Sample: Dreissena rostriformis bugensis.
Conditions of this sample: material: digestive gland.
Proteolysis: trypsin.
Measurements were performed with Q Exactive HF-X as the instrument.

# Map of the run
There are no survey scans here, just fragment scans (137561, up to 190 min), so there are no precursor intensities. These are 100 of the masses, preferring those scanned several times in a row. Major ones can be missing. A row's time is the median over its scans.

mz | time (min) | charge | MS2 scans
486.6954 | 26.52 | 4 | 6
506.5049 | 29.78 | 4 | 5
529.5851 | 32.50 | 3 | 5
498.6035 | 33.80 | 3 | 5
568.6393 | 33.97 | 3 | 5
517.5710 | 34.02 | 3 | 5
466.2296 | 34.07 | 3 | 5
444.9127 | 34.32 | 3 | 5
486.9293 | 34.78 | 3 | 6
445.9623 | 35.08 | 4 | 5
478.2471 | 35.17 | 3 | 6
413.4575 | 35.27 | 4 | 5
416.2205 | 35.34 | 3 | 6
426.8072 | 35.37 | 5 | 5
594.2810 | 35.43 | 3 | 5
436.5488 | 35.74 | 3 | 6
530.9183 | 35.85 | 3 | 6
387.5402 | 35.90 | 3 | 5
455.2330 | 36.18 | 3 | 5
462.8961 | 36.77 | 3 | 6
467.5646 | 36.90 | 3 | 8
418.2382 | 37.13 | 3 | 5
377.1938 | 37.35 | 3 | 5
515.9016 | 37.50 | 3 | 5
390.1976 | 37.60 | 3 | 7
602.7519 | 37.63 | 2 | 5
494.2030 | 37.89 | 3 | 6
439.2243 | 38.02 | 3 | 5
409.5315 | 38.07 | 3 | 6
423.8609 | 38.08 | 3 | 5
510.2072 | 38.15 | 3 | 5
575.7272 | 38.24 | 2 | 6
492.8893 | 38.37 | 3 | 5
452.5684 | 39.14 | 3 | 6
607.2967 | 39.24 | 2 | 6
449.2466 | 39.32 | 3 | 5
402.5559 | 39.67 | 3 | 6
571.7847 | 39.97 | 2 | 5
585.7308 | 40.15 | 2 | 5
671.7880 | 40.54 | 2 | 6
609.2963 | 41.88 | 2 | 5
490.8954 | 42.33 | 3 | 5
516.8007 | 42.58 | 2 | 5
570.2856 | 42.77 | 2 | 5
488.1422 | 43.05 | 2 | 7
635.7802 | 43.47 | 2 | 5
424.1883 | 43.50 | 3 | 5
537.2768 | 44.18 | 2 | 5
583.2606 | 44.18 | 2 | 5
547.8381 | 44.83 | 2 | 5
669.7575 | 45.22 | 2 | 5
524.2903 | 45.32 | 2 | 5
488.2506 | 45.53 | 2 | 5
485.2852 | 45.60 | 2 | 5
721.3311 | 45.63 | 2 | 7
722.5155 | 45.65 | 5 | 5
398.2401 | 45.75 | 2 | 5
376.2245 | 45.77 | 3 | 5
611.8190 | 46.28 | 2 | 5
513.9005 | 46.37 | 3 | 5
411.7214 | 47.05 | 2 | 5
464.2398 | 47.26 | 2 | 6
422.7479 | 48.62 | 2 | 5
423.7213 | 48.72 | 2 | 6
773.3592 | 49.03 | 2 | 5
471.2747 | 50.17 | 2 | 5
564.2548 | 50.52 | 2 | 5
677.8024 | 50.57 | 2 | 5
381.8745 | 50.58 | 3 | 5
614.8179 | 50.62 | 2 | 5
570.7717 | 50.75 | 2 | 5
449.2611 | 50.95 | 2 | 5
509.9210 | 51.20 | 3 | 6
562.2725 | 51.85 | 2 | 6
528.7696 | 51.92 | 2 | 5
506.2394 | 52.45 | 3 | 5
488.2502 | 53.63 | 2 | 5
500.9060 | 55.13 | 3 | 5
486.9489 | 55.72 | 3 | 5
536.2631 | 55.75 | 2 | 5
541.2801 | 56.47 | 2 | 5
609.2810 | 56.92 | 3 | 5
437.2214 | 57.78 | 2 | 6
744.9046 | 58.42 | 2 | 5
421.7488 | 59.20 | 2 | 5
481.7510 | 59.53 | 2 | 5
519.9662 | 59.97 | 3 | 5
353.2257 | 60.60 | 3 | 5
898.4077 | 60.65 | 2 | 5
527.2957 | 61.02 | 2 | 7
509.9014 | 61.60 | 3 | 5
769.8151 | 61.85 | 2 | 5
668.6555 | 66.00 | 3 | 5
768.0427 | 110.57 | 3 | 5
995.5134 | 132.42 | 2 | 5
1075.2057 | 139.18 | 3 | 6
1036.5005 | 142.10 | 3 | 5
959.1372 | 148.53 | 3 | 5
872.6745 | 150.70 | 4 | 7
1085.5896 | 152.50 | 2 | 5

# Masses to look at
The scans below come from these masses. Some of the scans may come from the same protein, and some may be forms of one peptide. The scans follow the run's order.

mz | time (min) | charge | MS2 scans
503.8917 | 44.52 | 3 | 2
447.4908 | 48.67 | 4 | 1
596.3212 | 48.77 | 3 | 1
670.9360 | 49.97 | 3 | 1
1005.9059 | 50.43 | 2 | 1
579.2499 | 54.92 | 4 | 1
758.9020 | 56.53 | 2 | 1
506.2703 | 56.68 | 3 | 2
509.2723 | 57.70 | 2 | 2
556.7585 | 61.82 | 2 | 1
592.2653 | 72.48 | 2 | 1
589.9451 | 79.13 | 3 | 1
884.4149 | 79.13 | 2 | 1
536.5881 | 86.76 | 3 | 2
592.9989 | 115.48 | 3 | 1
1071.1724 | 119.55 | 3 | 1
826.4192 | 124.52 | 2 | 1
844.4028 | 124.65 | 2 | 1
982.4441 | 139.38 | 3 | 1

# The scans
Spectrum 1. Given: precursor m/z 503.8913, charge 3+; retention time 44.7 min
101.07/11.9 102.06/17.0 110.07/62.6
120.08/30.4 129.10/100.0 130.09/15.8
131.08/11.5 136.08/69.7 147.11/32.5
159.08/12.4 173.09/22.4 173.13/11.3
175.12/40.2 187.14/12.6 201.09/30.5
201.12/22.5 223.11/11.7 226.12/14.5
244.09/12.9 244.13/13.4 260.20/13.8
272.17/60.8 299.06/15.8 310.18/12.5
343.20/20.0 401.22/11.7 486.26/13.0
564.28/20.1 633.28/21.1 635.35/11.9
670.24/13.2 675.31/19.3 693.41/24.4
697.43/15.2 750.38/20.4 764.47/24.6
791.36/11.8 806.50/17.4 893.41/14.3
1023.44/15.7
Top candidate: VSYHTDDQYEPR, 90%
Peak assignments: 175.12 = y1; 272.17 = y2; 401.22 = y3; 564.28 = y4; 1023.44 = y8; 675.31 = y5-NH3; 101.07 = imm(Q); 102.06 = imm(E); 110.07 = imm(H); 136.08 = imm(Y)

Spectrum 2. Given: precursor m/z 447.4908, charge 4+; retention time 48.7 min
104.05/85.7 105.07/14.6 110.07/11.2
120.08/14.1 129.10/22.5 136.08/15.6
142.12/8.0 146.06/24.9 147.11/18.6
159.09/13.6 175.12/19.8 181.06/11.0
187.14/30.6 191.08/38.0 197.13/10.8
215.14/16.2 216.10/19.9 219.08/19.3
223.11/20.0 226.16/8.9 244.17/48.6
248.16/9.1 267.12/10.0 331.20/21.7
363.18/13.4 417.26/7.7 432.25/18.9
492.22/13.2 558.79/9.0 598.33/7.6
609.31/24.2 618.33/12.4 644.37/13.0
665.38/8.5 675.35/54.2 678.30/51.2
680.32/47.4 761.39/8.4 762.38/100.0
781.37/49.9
Top candidate: QLNTLTAERDDLKNR, 90%
Peak assignments: 175.12 = y1; 417.26 = y3; 558.79 = y9++; 609.31 = y10++

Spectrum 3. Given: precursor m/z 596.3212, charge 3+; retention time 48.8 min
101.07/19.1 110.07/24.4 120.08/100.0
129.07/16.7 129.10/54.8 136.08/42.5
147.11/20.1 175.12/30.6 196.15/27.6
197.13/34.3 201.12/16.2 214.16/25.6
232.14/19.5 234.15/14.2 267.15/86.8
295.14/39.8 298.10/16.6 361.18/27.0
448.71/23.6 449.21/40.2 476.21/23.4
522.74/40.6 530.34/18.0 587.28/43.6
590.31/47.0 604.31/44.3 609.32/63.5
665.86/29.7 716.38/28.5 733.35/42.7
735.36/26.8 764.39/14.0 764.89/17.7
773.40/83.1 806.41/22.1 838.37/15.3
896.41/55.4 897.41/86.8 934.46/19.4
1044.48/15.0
Top candidate: QLNTLTAERDDLKNR, 90%
Peak assignments: 175.12 = y1; 530.34 = y4; 609.32 = y10++; 665.86 = y11++; 716.38 = y12++; 773.40 = y13++; 764.39 = y13-H2O++; 764.89 = y13-NH3++; 101.07 = a1; 214.16 = a2; 590.31 = prec-H2O+++

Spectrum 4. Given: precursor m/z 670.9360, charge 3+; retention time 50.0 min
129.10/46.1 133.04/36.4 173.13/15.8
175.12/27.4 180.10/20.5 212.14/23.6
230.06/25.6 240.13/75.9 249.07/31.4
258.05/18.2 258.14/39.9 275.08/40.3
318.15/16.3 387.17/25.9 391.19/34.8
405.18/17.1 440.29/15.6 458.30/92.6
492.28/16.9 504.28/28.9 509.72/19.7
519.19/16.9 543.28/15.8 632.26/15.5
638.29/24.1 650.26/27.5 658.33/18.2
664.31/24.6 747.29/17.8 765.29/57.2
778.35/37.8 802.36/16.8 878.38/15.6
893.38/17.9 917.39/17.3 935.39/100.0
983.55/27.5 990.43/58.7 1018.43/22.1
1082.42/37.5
Top candidate: C(+57.02)NLN(+0.98)C(+57.02)KDDPDNC(+57.02)ISER, 85%
Peak assignments: 175.12 = y1; 391.19 = y3; 504.28 = y4; 664.31 = y5; 778.35 = y6; 893.38 = y7; 990.43 = y8; 275.08 = b2; 258.05 = b2-NH3; 133.04 = a1; 519.19 = internal N(+0.98)C(+57.02)KD

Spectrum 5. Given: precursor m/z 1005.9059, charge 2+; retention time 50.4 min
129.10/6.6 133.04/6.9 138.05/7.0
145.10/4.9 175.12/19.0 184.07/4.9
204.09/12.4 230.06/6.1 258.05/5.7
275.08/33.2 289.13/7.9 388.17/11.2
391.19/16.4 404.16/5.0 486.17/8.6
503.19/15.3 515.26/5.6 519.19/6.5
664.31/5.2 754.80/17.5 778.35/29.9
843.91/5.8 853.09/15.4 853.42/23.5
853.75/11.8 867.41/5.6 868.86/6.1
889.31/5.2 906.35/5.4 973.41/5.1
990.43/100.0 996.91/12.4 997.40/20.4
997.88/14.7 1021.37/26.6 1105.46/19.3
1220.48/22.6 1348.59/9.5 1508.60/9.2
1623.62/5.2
Same neutral mass as scan 4, in a different charge state and at about the same time. The peaks in common include scan 4's b2, y1, y3, y5, y6 and y8.
Top candidate: C(+57.02)NLN(+0.98)C(+57.02)KDDPDNC(+57.02)ISER, 99%
Peak assignments: 175.12 = y1; 391.19 = y3; 664.31 = y5; 778.35 = y6; 990.43 = y8; 1105.46 = y9; 1220.48 = y10; 1348.59 = y11; 1508.60 = y12; 754.80 = y12++; 1623.62 = y13; 868.86 = y14++; 275.08 = b2; 388.17 = b3; 503.19 = b4; 906.35 = b7; 1021.37 = b8; 973.41 = y8-NH3; 258.05 = b2-NH3; 486.17 = b4-NH3; 889.31 = b7-NH3; 133.04 = a1; 289.13 = internal C(+57.02)K; 404.16 = internal N(+0.98)C(+57.02)K; 519.19 = internal N(+0.98)C(+57.02)KD

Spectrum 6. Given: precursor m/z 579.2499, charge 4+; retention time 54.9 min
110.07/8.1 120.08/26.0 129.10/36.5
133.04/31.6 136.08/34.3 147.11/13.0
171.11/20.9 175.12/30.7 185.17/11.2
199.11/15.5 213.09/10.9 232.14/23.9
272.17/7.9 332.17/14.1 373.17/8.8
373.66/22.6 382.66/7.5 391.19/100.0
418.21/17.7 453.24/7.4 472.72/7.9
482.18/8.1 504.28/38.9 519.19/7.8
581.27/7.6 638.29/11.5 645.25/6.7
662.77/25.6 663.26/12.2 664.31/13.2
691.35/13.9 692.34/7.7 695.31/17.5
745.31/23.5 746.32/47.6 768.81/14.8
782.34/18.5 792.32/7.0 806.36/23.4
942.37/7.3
Against scan 5, the neutral mass is about 303.17 Da heavier. Recurring here: scan 5's y1, y3 and y5. Shifted by that mass: scan 5's b4 to 806.36 (b6 here).
Top candidate: FRC(+57.02)NLN(+0.98)C(+57.02)KDDPDNC(+57.02)ISER, 75%; or FRC(+57.02)N(+0.98)LNC(+57.02)KDDPDNC(+57.02)ISER, 10%
Too few site-determining ions to place the modification firmly.
Peak assignments for the first candidate: 175.12 = y1; 391.19 = y3; 504.28 = y4; 664.31 = y5; 806.36 = b6; 662.77 = b10++; 768.81 = b12++; 519.19 = internal N(+0.98)C(+57.02)KD; 120.08 = imm(F); 133.04 = imm(C(cam))

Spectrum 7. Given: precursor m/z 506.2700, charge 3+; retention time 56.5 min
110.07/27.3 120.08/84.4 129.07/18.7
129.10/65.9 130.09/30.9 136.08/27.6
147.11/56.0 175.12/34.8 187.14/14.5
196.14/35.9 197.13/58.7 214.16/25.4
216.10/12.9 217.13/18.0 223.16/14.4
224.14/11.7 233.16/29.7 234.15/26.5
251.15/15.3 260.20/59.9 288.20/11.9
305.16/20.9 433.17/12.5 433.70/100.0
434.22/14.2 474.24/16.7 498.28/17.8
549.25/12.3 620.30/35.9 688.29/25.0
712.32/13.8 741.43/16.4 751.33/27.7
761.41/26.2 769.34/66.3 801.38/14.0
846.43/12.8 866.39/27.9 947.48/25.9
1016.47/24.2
Top candidate: QLNTLTAERDDLK, 90%
Peak assignments: 147.11 = y1; 260.20 = y2; 846.43 = y7; 947.48 = y8; 474.24 = y8++; 129.10 = y1-H2O; 130.09 = y1-NH3; 224.14 = b2-H2O; 620.30 = b11-H2O++; 214.16 = a2
Further peaks fit a co-eluting peptide: FPGYDAESK, 2+, precursor 507.23. Ions: 234.15 = y2; 434.22 = y4; 549.25 = y5; 712.32 = y6; 769.34 = y7; 866.39 = y8

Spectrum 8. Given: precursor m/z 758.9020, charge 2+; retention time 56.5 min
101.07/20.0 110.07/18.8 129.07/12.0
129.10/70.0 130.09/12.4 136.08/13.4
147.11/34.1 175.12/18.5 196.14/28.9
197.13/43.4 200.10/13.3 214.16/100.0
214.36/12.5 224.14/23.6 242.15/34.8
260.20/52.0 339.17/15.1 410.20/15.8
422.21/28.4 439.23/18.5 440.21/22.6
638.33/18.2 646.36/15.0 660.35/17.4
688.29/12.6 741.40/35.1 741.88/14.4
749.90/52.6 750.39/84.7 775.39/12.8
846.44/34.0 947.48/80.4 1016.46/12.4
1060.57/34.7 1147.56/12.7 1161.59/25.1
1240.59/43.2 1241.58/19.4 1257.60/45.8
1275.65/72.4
The same neutral mass as scan 7, at another charge and at about the same time. Shared peaks include scan 7's y1, y2, y7 and y8.
Top candidate: QLNTLTAERDDLK, 99%
Peak assignments: 147.11 = y1; 260.20 = y2; 646.36 = y5; 775.39 = y6; 846.44 = y7; 947.48 = y8; 1060.57 = y9; 1275.65 = y11; 638.33 = y11++; 242.15 = b2; 1257.60 = b11; 129.10 = y1-H2O; 130.09 = y1-NH3; 224.14 = b2-H2O; 339.17 = b3-NH3; 439.23 = b4-H2O; 440.21 = b4-NH3; 1240.59 = b11-NH3; 101.07 = a1; 214.16 = a2; 749.90 = prec-H2O++; 750.39 = prec-NH3++

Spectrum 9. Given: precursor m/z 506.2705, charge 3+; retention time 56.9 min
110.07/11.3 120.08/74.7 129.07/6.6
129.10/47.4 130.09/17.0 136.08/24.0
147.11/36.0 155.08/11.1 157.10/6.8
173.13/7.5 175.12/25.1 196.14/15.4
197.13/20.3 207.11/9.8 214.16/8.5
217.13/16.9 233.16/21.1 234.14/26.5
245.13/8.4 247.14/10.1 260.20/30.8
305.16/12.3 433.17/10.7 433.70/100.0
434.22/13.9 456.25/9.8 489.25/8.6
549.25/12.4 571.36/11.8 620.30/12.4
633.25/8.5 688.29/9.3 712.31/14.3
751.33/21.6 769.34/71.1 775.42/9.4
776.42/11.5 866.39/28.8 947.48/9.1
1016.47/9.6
The same neutral mass as scan 8, at another charge and at about the same time. Recurring here: that scan's y1, y2 and y8.
Top candidate: QLNTLTAERDDLK, 90%
Peak assignments: 147.11 = y1; 260.20 = y2; 947.48 = y8; 129.10 = y1-H2O; 130.09 = y1-NH3; 620.30 = b11-H2O++; 214.16 = a2
Further peaks fit a co-eluting peptide: FPGYDAESK, 2+, precursor 507.23. Ions: 234.14 = y2; 245.13 = b2; 434.22 = y4; 549.25 = y5; 712.31 = y6; 769.34 = y7; 866.39 = y8

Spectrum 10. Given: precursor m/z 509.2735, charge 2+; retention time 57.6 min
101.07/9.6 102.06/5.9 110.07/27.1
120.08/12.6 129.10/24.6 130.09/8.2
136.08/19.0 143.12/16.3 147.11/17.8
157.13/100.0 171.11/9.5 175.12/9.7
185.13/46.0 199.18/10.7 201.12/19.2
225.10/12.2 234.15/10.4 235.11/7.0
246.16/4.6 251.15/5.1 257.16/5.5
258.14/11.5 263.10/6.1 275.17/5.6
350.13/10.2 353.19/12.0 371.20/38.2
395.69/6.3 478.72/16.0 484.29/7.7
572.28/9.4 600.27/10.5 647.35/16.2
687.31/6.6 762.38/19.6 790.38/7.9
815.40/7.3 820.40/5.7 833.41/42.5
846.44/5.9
Top candidate: ALADYIHSK, 99%
Peak assignments: 147.11 = y1; 234.15 = y2; 371.20 = y3; 484.29 = y4; 762.38 = y6; 833.41 = y7; 185.13 = b2; 129.10 = y1-H2O; 130.09 = y1-NH3; 353.19 = y3-H2O; 815.40 = y7-H2O; 157.13 = a2; 225.10 = internal HS; 251.15 = internal IH; 350.13 = internal ADY; 110.07 = imm(H); 136.08 = imm(Y)

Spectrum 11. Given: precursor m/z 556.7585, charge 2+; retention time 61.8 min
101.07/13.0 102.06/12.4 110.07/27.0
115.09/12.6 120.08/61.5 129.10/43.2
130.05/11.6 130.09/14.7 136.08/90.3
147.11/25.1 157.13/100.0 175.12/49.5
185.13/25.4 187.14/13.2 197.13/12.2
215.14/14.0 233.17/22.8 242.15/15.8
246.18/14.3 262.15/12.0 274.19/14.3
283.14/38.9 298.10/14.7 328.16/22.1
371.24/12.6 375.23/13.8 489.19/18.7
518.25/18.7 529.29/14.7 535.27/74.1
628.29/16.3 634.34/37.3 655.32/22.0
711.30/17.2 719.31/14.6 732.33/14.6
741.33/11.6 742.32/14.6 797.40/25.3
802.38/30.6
Top candidate: EGEYVC(+57.02)LSR, 99%
Peak assignments: 175.12 = y1; 262.15 = y2; 375.23 = y3; 535.27 = y4; 634.34 = y5; 797.40 = y6; 298.10 = b3-H2O; 102.06 = a1; 136.08 = imm(Y)

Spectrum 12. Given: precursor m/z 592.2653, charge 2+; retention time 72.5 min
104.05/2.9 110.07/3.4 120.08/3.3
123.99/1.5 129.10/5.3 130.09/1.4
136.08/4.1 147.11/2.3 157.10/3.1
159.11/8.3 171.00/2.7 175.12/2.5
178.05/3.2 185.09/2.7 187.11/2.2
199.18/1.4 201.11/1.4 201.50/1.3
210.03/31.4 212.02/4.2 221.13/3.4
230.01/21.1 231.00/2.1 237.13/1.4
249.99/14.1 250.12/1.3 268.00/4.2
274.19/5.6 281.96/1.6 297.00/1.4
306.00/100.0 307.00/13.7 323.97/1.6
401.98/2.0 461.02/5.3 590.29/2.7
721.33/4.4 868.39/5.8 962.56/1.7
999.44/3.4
Top candidate: SPMFMSNDVR, 90%
Peak assignments: 175.12 = y1; 274.19 = y2; 590.29 = y5; 721.33 = y6; 868.39 = y7; 999.44 = y8; 185.09 = b2; 157.10 = a2; 104.05 = imm(M); 120.08 = imm(F)

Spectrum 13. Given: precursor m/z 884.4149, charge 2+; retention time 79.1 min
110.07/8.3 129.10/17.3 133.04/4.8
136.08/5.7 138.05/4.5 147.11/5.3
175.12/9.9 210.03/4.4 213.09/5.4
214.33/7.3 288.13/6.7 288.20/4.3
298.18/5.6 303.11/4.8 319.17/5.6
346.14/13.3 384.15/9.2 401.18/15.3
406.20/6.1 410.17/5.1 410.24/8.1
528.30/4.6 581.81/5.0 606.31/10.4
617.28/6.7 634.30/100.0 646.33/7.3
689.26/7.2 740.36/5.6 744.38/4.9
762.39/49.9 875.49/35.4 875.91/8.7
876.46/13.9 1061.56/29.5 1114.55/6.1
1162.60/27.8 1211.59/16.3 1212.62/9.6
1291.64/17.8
Top candidate: SSNGMETWIKPMSGSR, 99%
Peak assignments: 175.12 = y1; 319.17 = y3; 406.20 = y4; 634.30 = y6; 762.39 = y7; 1061.56 = y9; 1162.60 = y10; 581.81 = y10++; 1291.64 = y11; 646.33 = y11++; 740.36 = y13++; 346.14 = b4; 617.28 = y6-NH3; 744.38 = y7-H2O; 689.26 = b7-H2O; 875.91 = prec-NH3++; 288.13 = internal TW; 303.11 = internal NGM

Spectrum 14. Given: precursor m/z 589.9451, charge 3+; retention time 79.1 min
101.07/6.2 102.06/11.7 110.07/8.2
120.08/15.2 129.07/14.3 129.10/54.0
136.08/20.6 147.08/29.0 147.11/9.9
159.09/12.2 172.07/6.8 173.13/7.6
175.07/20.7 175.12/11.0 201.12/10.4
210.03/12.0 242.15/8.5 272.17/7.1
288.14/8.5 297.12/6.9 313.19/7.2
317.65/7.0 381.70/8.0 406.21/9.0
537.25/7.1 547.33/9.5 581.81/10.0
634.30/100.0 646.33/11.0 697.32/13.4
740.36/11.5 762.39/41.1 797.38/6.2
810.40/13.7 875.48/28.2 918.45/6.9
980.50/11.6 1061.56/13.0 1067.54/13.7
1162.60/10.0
The same neutral mass as scan 13, at another charge and at about the same time. Shared peaks include scan 13's y4, y6, y7, y9, y10, y10++, y11++ and y13++.
Top candidate: SSNGMETWIKPMSGSR, 99%
Peak assignments: 175.12 = y1; 406.21 = y4; 537.25 = y5; 634.30 = y6; 317.65 = y6++; 762.39 = y7; 381.70 = y7++; 875.48 = y8; 1061.56 = y9; 1162.60 = y10; 581.81 = y10++; 646.33 = y11++; 740.36 = y13++; 797.38 = y14++; 175.07 = b2; 147.08 = a2; 172.07 = internal NG; 288.14 = internal TW; 102.06 = imm(E); 159.09 = imm(W)

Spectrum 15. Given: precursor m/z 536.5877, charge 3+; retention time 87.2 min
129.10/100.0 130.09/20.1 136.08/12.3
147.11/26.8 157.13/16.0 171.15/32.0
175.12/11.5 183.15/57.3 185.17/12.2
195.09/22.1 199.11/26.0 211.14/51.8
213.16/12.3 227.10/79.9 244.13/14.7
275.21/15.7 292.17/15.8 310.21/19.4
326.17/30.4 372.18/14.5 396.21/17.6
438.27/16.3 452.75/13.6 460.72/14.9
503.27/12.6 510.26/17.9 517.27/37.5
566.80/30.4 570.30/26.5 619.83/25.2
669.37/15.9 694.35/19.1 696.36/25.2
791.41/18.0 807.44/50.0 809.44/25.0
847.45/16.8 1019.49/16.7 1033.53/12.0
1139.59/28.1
Top candidate: no reliable match

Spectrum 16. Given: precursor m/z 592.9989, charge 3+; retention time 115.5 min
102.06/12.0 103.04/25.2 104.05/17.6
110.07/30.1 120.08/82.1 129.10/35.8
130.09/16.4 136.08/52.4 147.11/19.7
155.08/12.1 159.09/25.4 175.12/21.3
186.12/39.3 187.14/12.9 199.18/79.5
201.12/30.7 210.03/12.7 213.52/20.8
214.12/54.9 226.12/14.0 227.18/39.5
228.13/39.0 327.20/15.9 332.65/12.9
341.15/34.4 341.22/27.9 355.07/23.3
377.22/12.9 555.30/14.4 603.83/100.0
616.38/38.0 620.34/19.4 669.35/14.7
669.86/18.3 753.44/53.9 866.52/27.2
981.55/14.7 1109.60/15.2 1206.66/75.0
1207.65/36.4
Top candidate: ILNVMPGADIHSLLQR, 99%
Peak assignments: 175.12 = y1; 616.38 = y5; 753.44 = y6; 377.22 = y6++; 866.52 = y7; 981.55 = y8; 1109.60 = y10; 555.30 = y10++; 1206.66 = y11; 603.83 = y11++; 669.35 = y12++; 227.18 = b2; 341.22 = b3; 199.18 = a2; 155.08 = internal PG; 186.12 = internal NV-CO; 201.12 = internal SL; 214.12 = internal NV; 226.12 = internal PGA; 228.13 = internal LN; 327.20 = internal LNV; 341.15 = internal PGAD; 104.05 = imm(M); 110.07 = imm(H)

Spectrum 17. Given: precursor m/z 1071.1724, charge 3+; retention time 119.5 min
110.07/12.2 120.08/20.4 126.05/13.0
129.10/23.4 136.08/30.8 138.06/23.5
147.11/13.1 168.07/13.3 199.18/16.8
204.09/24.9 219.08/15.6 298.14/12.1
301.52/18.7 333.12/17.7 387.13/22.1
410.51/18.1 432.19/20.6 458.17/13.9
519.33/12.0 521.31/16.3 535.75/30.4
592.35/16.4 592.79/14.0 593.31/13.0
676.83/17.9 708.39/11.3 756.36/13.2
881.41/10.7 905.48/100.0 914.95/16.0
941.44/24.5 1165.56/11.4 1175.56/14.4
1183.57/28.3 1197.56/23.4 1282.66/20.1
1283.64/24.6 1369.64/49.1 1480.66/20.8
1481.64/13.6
Top candidate: ASPHSLYNAELVSMNVQGDYEPTDAGGFIK isolated at M+1, 85%; or ASPHSLYNAELVSMN(+0.98)VQGDYEPTDAGGFIK, 5%
The extra dalton could be deamidation or an isotope peak.
Peak assignments for the first candidate: 147.11 = y1; 521.31 = y5; 592.35 = y6; 905.48 = y9; 1197.56 = y11; 1369.64 = y13; 593.31 = b6; 756.36 = b7; 941.44 = b9; 535.75 = b10++; 1183.57 = b11; 1282.66 = b12; 129.10 = y1-H2O; 1480.66 = y14-NH3; 1165.56 = b11-H2O; 676.83 = b13-NH3++; 219.08 = internal SM; 333.12 = internal SMN; 432.19 = internal VSMN; 110.07 = imm(H); 120.08 = imm(F); 136.08 = imm(Y)

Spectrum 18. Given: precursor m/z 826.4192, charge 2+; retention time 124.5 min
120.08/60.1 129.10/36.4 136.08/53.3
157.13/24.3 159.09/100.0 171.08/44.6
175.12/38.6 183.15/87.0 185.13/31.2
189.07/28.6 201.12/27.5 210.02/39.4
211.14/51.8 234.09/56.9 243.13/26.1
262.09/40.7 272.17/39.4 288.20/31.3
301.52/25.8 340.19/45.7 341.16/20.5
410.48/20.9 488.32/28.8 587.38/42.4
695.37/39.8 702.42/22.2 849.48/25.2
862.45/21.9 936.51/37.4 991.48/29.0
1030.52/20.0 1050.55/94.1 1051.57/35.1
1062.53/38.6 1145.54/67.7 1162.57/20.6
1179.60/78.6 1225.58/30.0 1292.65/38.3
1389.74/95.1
Top candidate: ALLEYAEDTFQVPR, 98%
Peak assignments: 175.12 = y1; 272.17 = y2; 862.45 = y7; 991.48 = y8; 1062.53 = y9; 1225.58 = y10; 185.13 = b2; 157.13 = a2; 120.08 = imm(F); 136.08 = imm(Y)
Further peaks fit a co-eluting peptide: C(+57.02)TPLENSFDVSLLR, 2+, precursor 825.91. Ions: 262.09 = b2; 288.20 = y2; 488.32 = y4; 587.38 = y5; 702.42 = y6; 849.48 = y7; 936.51 = y8; 1179.60 = y10; 1389.74 = y12

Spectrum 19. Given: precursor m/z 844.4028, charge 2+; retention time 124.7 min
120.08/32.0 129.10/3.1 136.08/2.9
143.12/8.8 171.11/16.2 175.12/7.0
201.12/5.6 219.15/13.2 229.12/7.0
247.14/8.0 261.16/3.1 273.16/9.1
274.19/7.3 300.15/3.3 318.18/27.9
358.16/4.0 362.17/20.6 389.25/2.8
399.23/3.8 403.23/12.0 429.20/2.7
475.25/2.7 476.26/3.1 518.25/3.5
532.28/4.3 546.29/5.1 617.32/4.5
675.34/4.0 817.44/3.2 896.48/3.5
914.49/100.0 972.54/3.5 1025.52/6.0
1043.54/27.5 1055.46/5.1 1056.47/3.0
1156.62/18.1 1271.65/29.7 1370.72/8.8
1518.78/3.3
Top candidate: LFMQIADAMASNGYR, 60%
Peak assignments: 175.12 = y1; 1055.46 = y10; 261.16 = b2; 120.08 = imm(F); 136.08 = imm(Y)

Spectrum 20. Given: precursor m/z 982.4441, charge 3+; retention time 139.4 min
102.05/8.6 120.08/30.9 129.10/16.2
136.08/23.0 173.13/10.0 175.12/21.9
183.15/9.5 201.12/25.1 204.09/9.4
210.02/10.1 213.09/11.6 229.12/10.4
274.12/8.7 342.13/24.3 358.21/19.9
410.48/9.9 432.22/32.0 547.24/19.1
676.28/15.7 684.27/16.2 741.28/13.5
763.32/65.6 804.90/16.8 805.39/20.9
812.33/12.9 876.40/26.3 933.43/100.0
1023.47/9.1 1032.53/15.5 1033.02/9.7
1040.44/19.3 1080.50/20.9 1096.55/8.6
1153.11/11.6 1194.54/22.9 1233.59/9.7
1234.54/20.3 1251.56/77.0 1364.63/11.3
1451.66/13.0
Top candidate: EVAGPGNWNDPDELSIGNFGLSEDQER, 99%
Peak assignments: 175.12 = y1; 432.22 = y3; 547.24 = y4; 676.28 = y5; 763.32 = y6; 876.40 = y7; 933.43 = y8; 1080.50 = y9; 1194.54 = y10; 1251.56 = y11; 1364.63 = y12; 1451.66 = y13; 229.12 = b2; 1040.44 = b10; 102.05 = a1; 201.12 = a2; 213.09 = internal DP; 342.13 = internal PDE; 684.27 = internal PGNWND; 120.08 = imm(F)

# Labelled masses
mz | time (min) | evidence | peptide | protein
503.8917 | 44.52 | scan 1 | VSYHTDDQYEPR | K Homology domain-containing protein (A0A9D4G8X1)
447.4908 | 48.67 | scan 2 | QLNTLTAERDDLKNR | Mitochondria-eating protein C-terminal domain-containing protein (A0A9D4KNQ1)
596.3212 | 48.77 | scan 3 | QLNTLTAERDDLKNR | Mitochondria-eating protein C-terminal domain-containing protein (A0A9D4KNQ1)
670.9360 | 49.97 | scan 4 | C(+57.02)NLN(+0.98)C(+57.02)KDDPDNC(+57.02)ISER | Alpha-galactosidase (A0A9D4K6V2)
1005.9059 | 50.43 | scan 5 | C(+57.02)NLN(+0.98)C(+57.02)KDDPDNC(+57.02)ISER | Alpha-galactosidase (A0A9D4K6V2)
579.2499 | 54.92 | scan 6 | FRC(+57.02)NLN(+0.98)C(+57.02)KDDPDNC(+57.02)ISER (site uncertain) | Alpha-galactosidase (A0A9D4K6V2)
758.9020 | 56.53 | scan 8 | QLNTLTAERDDLK | Mitochondria-eating protein C-terminal domain-containing protein (A0A9D4KNQ1)
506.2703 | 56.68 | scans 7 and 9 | QLNTLTAERDDLK | Mitochondria-eating protein C-terminal domain-containing protein (A0A9D4KNQ1)
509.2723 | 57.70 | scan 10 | ALADYIHSK | Alpha-galactosidase (A0A9D4K6V2)
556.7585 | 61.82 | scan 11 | EGEYVC(+57.02)LSR | ATPase dynein-related AAA domain-containing protein (A0A9D4MFL6)
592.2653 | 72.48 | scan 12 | SPMFMSNDVR | Alpha-galactosidase (A0A9D4K6V2)
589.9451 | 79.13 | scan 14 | SSNGMETWIKPMSGSR | Alpha-galactosidase (A0A9D4K6V2)
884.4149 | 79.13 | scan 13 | SSNGMETWIKPMSGSR | Alpha-galactosidase (A0A9D4K6V2)
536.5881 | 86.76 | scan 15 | unknown | -
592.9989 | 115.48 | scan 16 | ILNVMPGADIHSLLQR | ATPase dynein-related AAA domain-containing protein (A0A9D4MFL6)
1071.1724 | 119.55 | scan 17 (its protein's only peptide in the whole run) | ASPHSLYNAELVSMNVQGDYEPTDAGGFIK isolated at M+1 | Argininosuccinate synthase (A0A9D4FAD9) (rests on one peptide)
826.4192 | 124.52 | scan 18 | ALLEYAEDTFQVPR | K Homology domain-containing protein (A0A9D4G8X1)
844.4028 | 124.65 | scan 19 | LFMQIADAMASNGYR (uncertain) | Alpha-galactosidase (A0A9D4K6V2), if the peptide is right
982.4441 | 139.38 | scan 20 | EVAGPGNWNDPDELSIGNFGLSEDQER | Alpha-galactosidase (A0A9D4K6V2)

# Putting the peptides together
- Scans 1 and 18: 2 peptides of K Homology domain-containing protein (DPMN_139312, A0A9D4G8X1, Dreissena polymorpha). These scans cover residues 23-36 and 263-274 of its 455 residues.
- Scans 2, 3, 7, 8 and 9: 2 peptides of Mitochondria-eating protein C-terminal domain-containing protein (DPMN_116821, A0A9D4KNQ1, Dreissena polymorpha). These scans cover residues 338-352 of its 588 residues.
- Scans 4, 5, 6, 10, 12, 13, 14 and 20: 6 peptides of Alpha-galactosidase (DPMN_107322, A0A9D4K6V2, Dreissena polymorpha). These scans cover residues 47-64, 116-124, 254-280, 291-300 and 333-348 of its 419 residues. Scan 19 may belong here too.
- Scans 11 and 16: 2 peptides of ATPase dynein-related AAA domain-containing protein (DPMN_037573, A0A9D4MFL6, Dreissena polymorpha). These scans cover residues 126-134 and 320-335 of its 564 residues.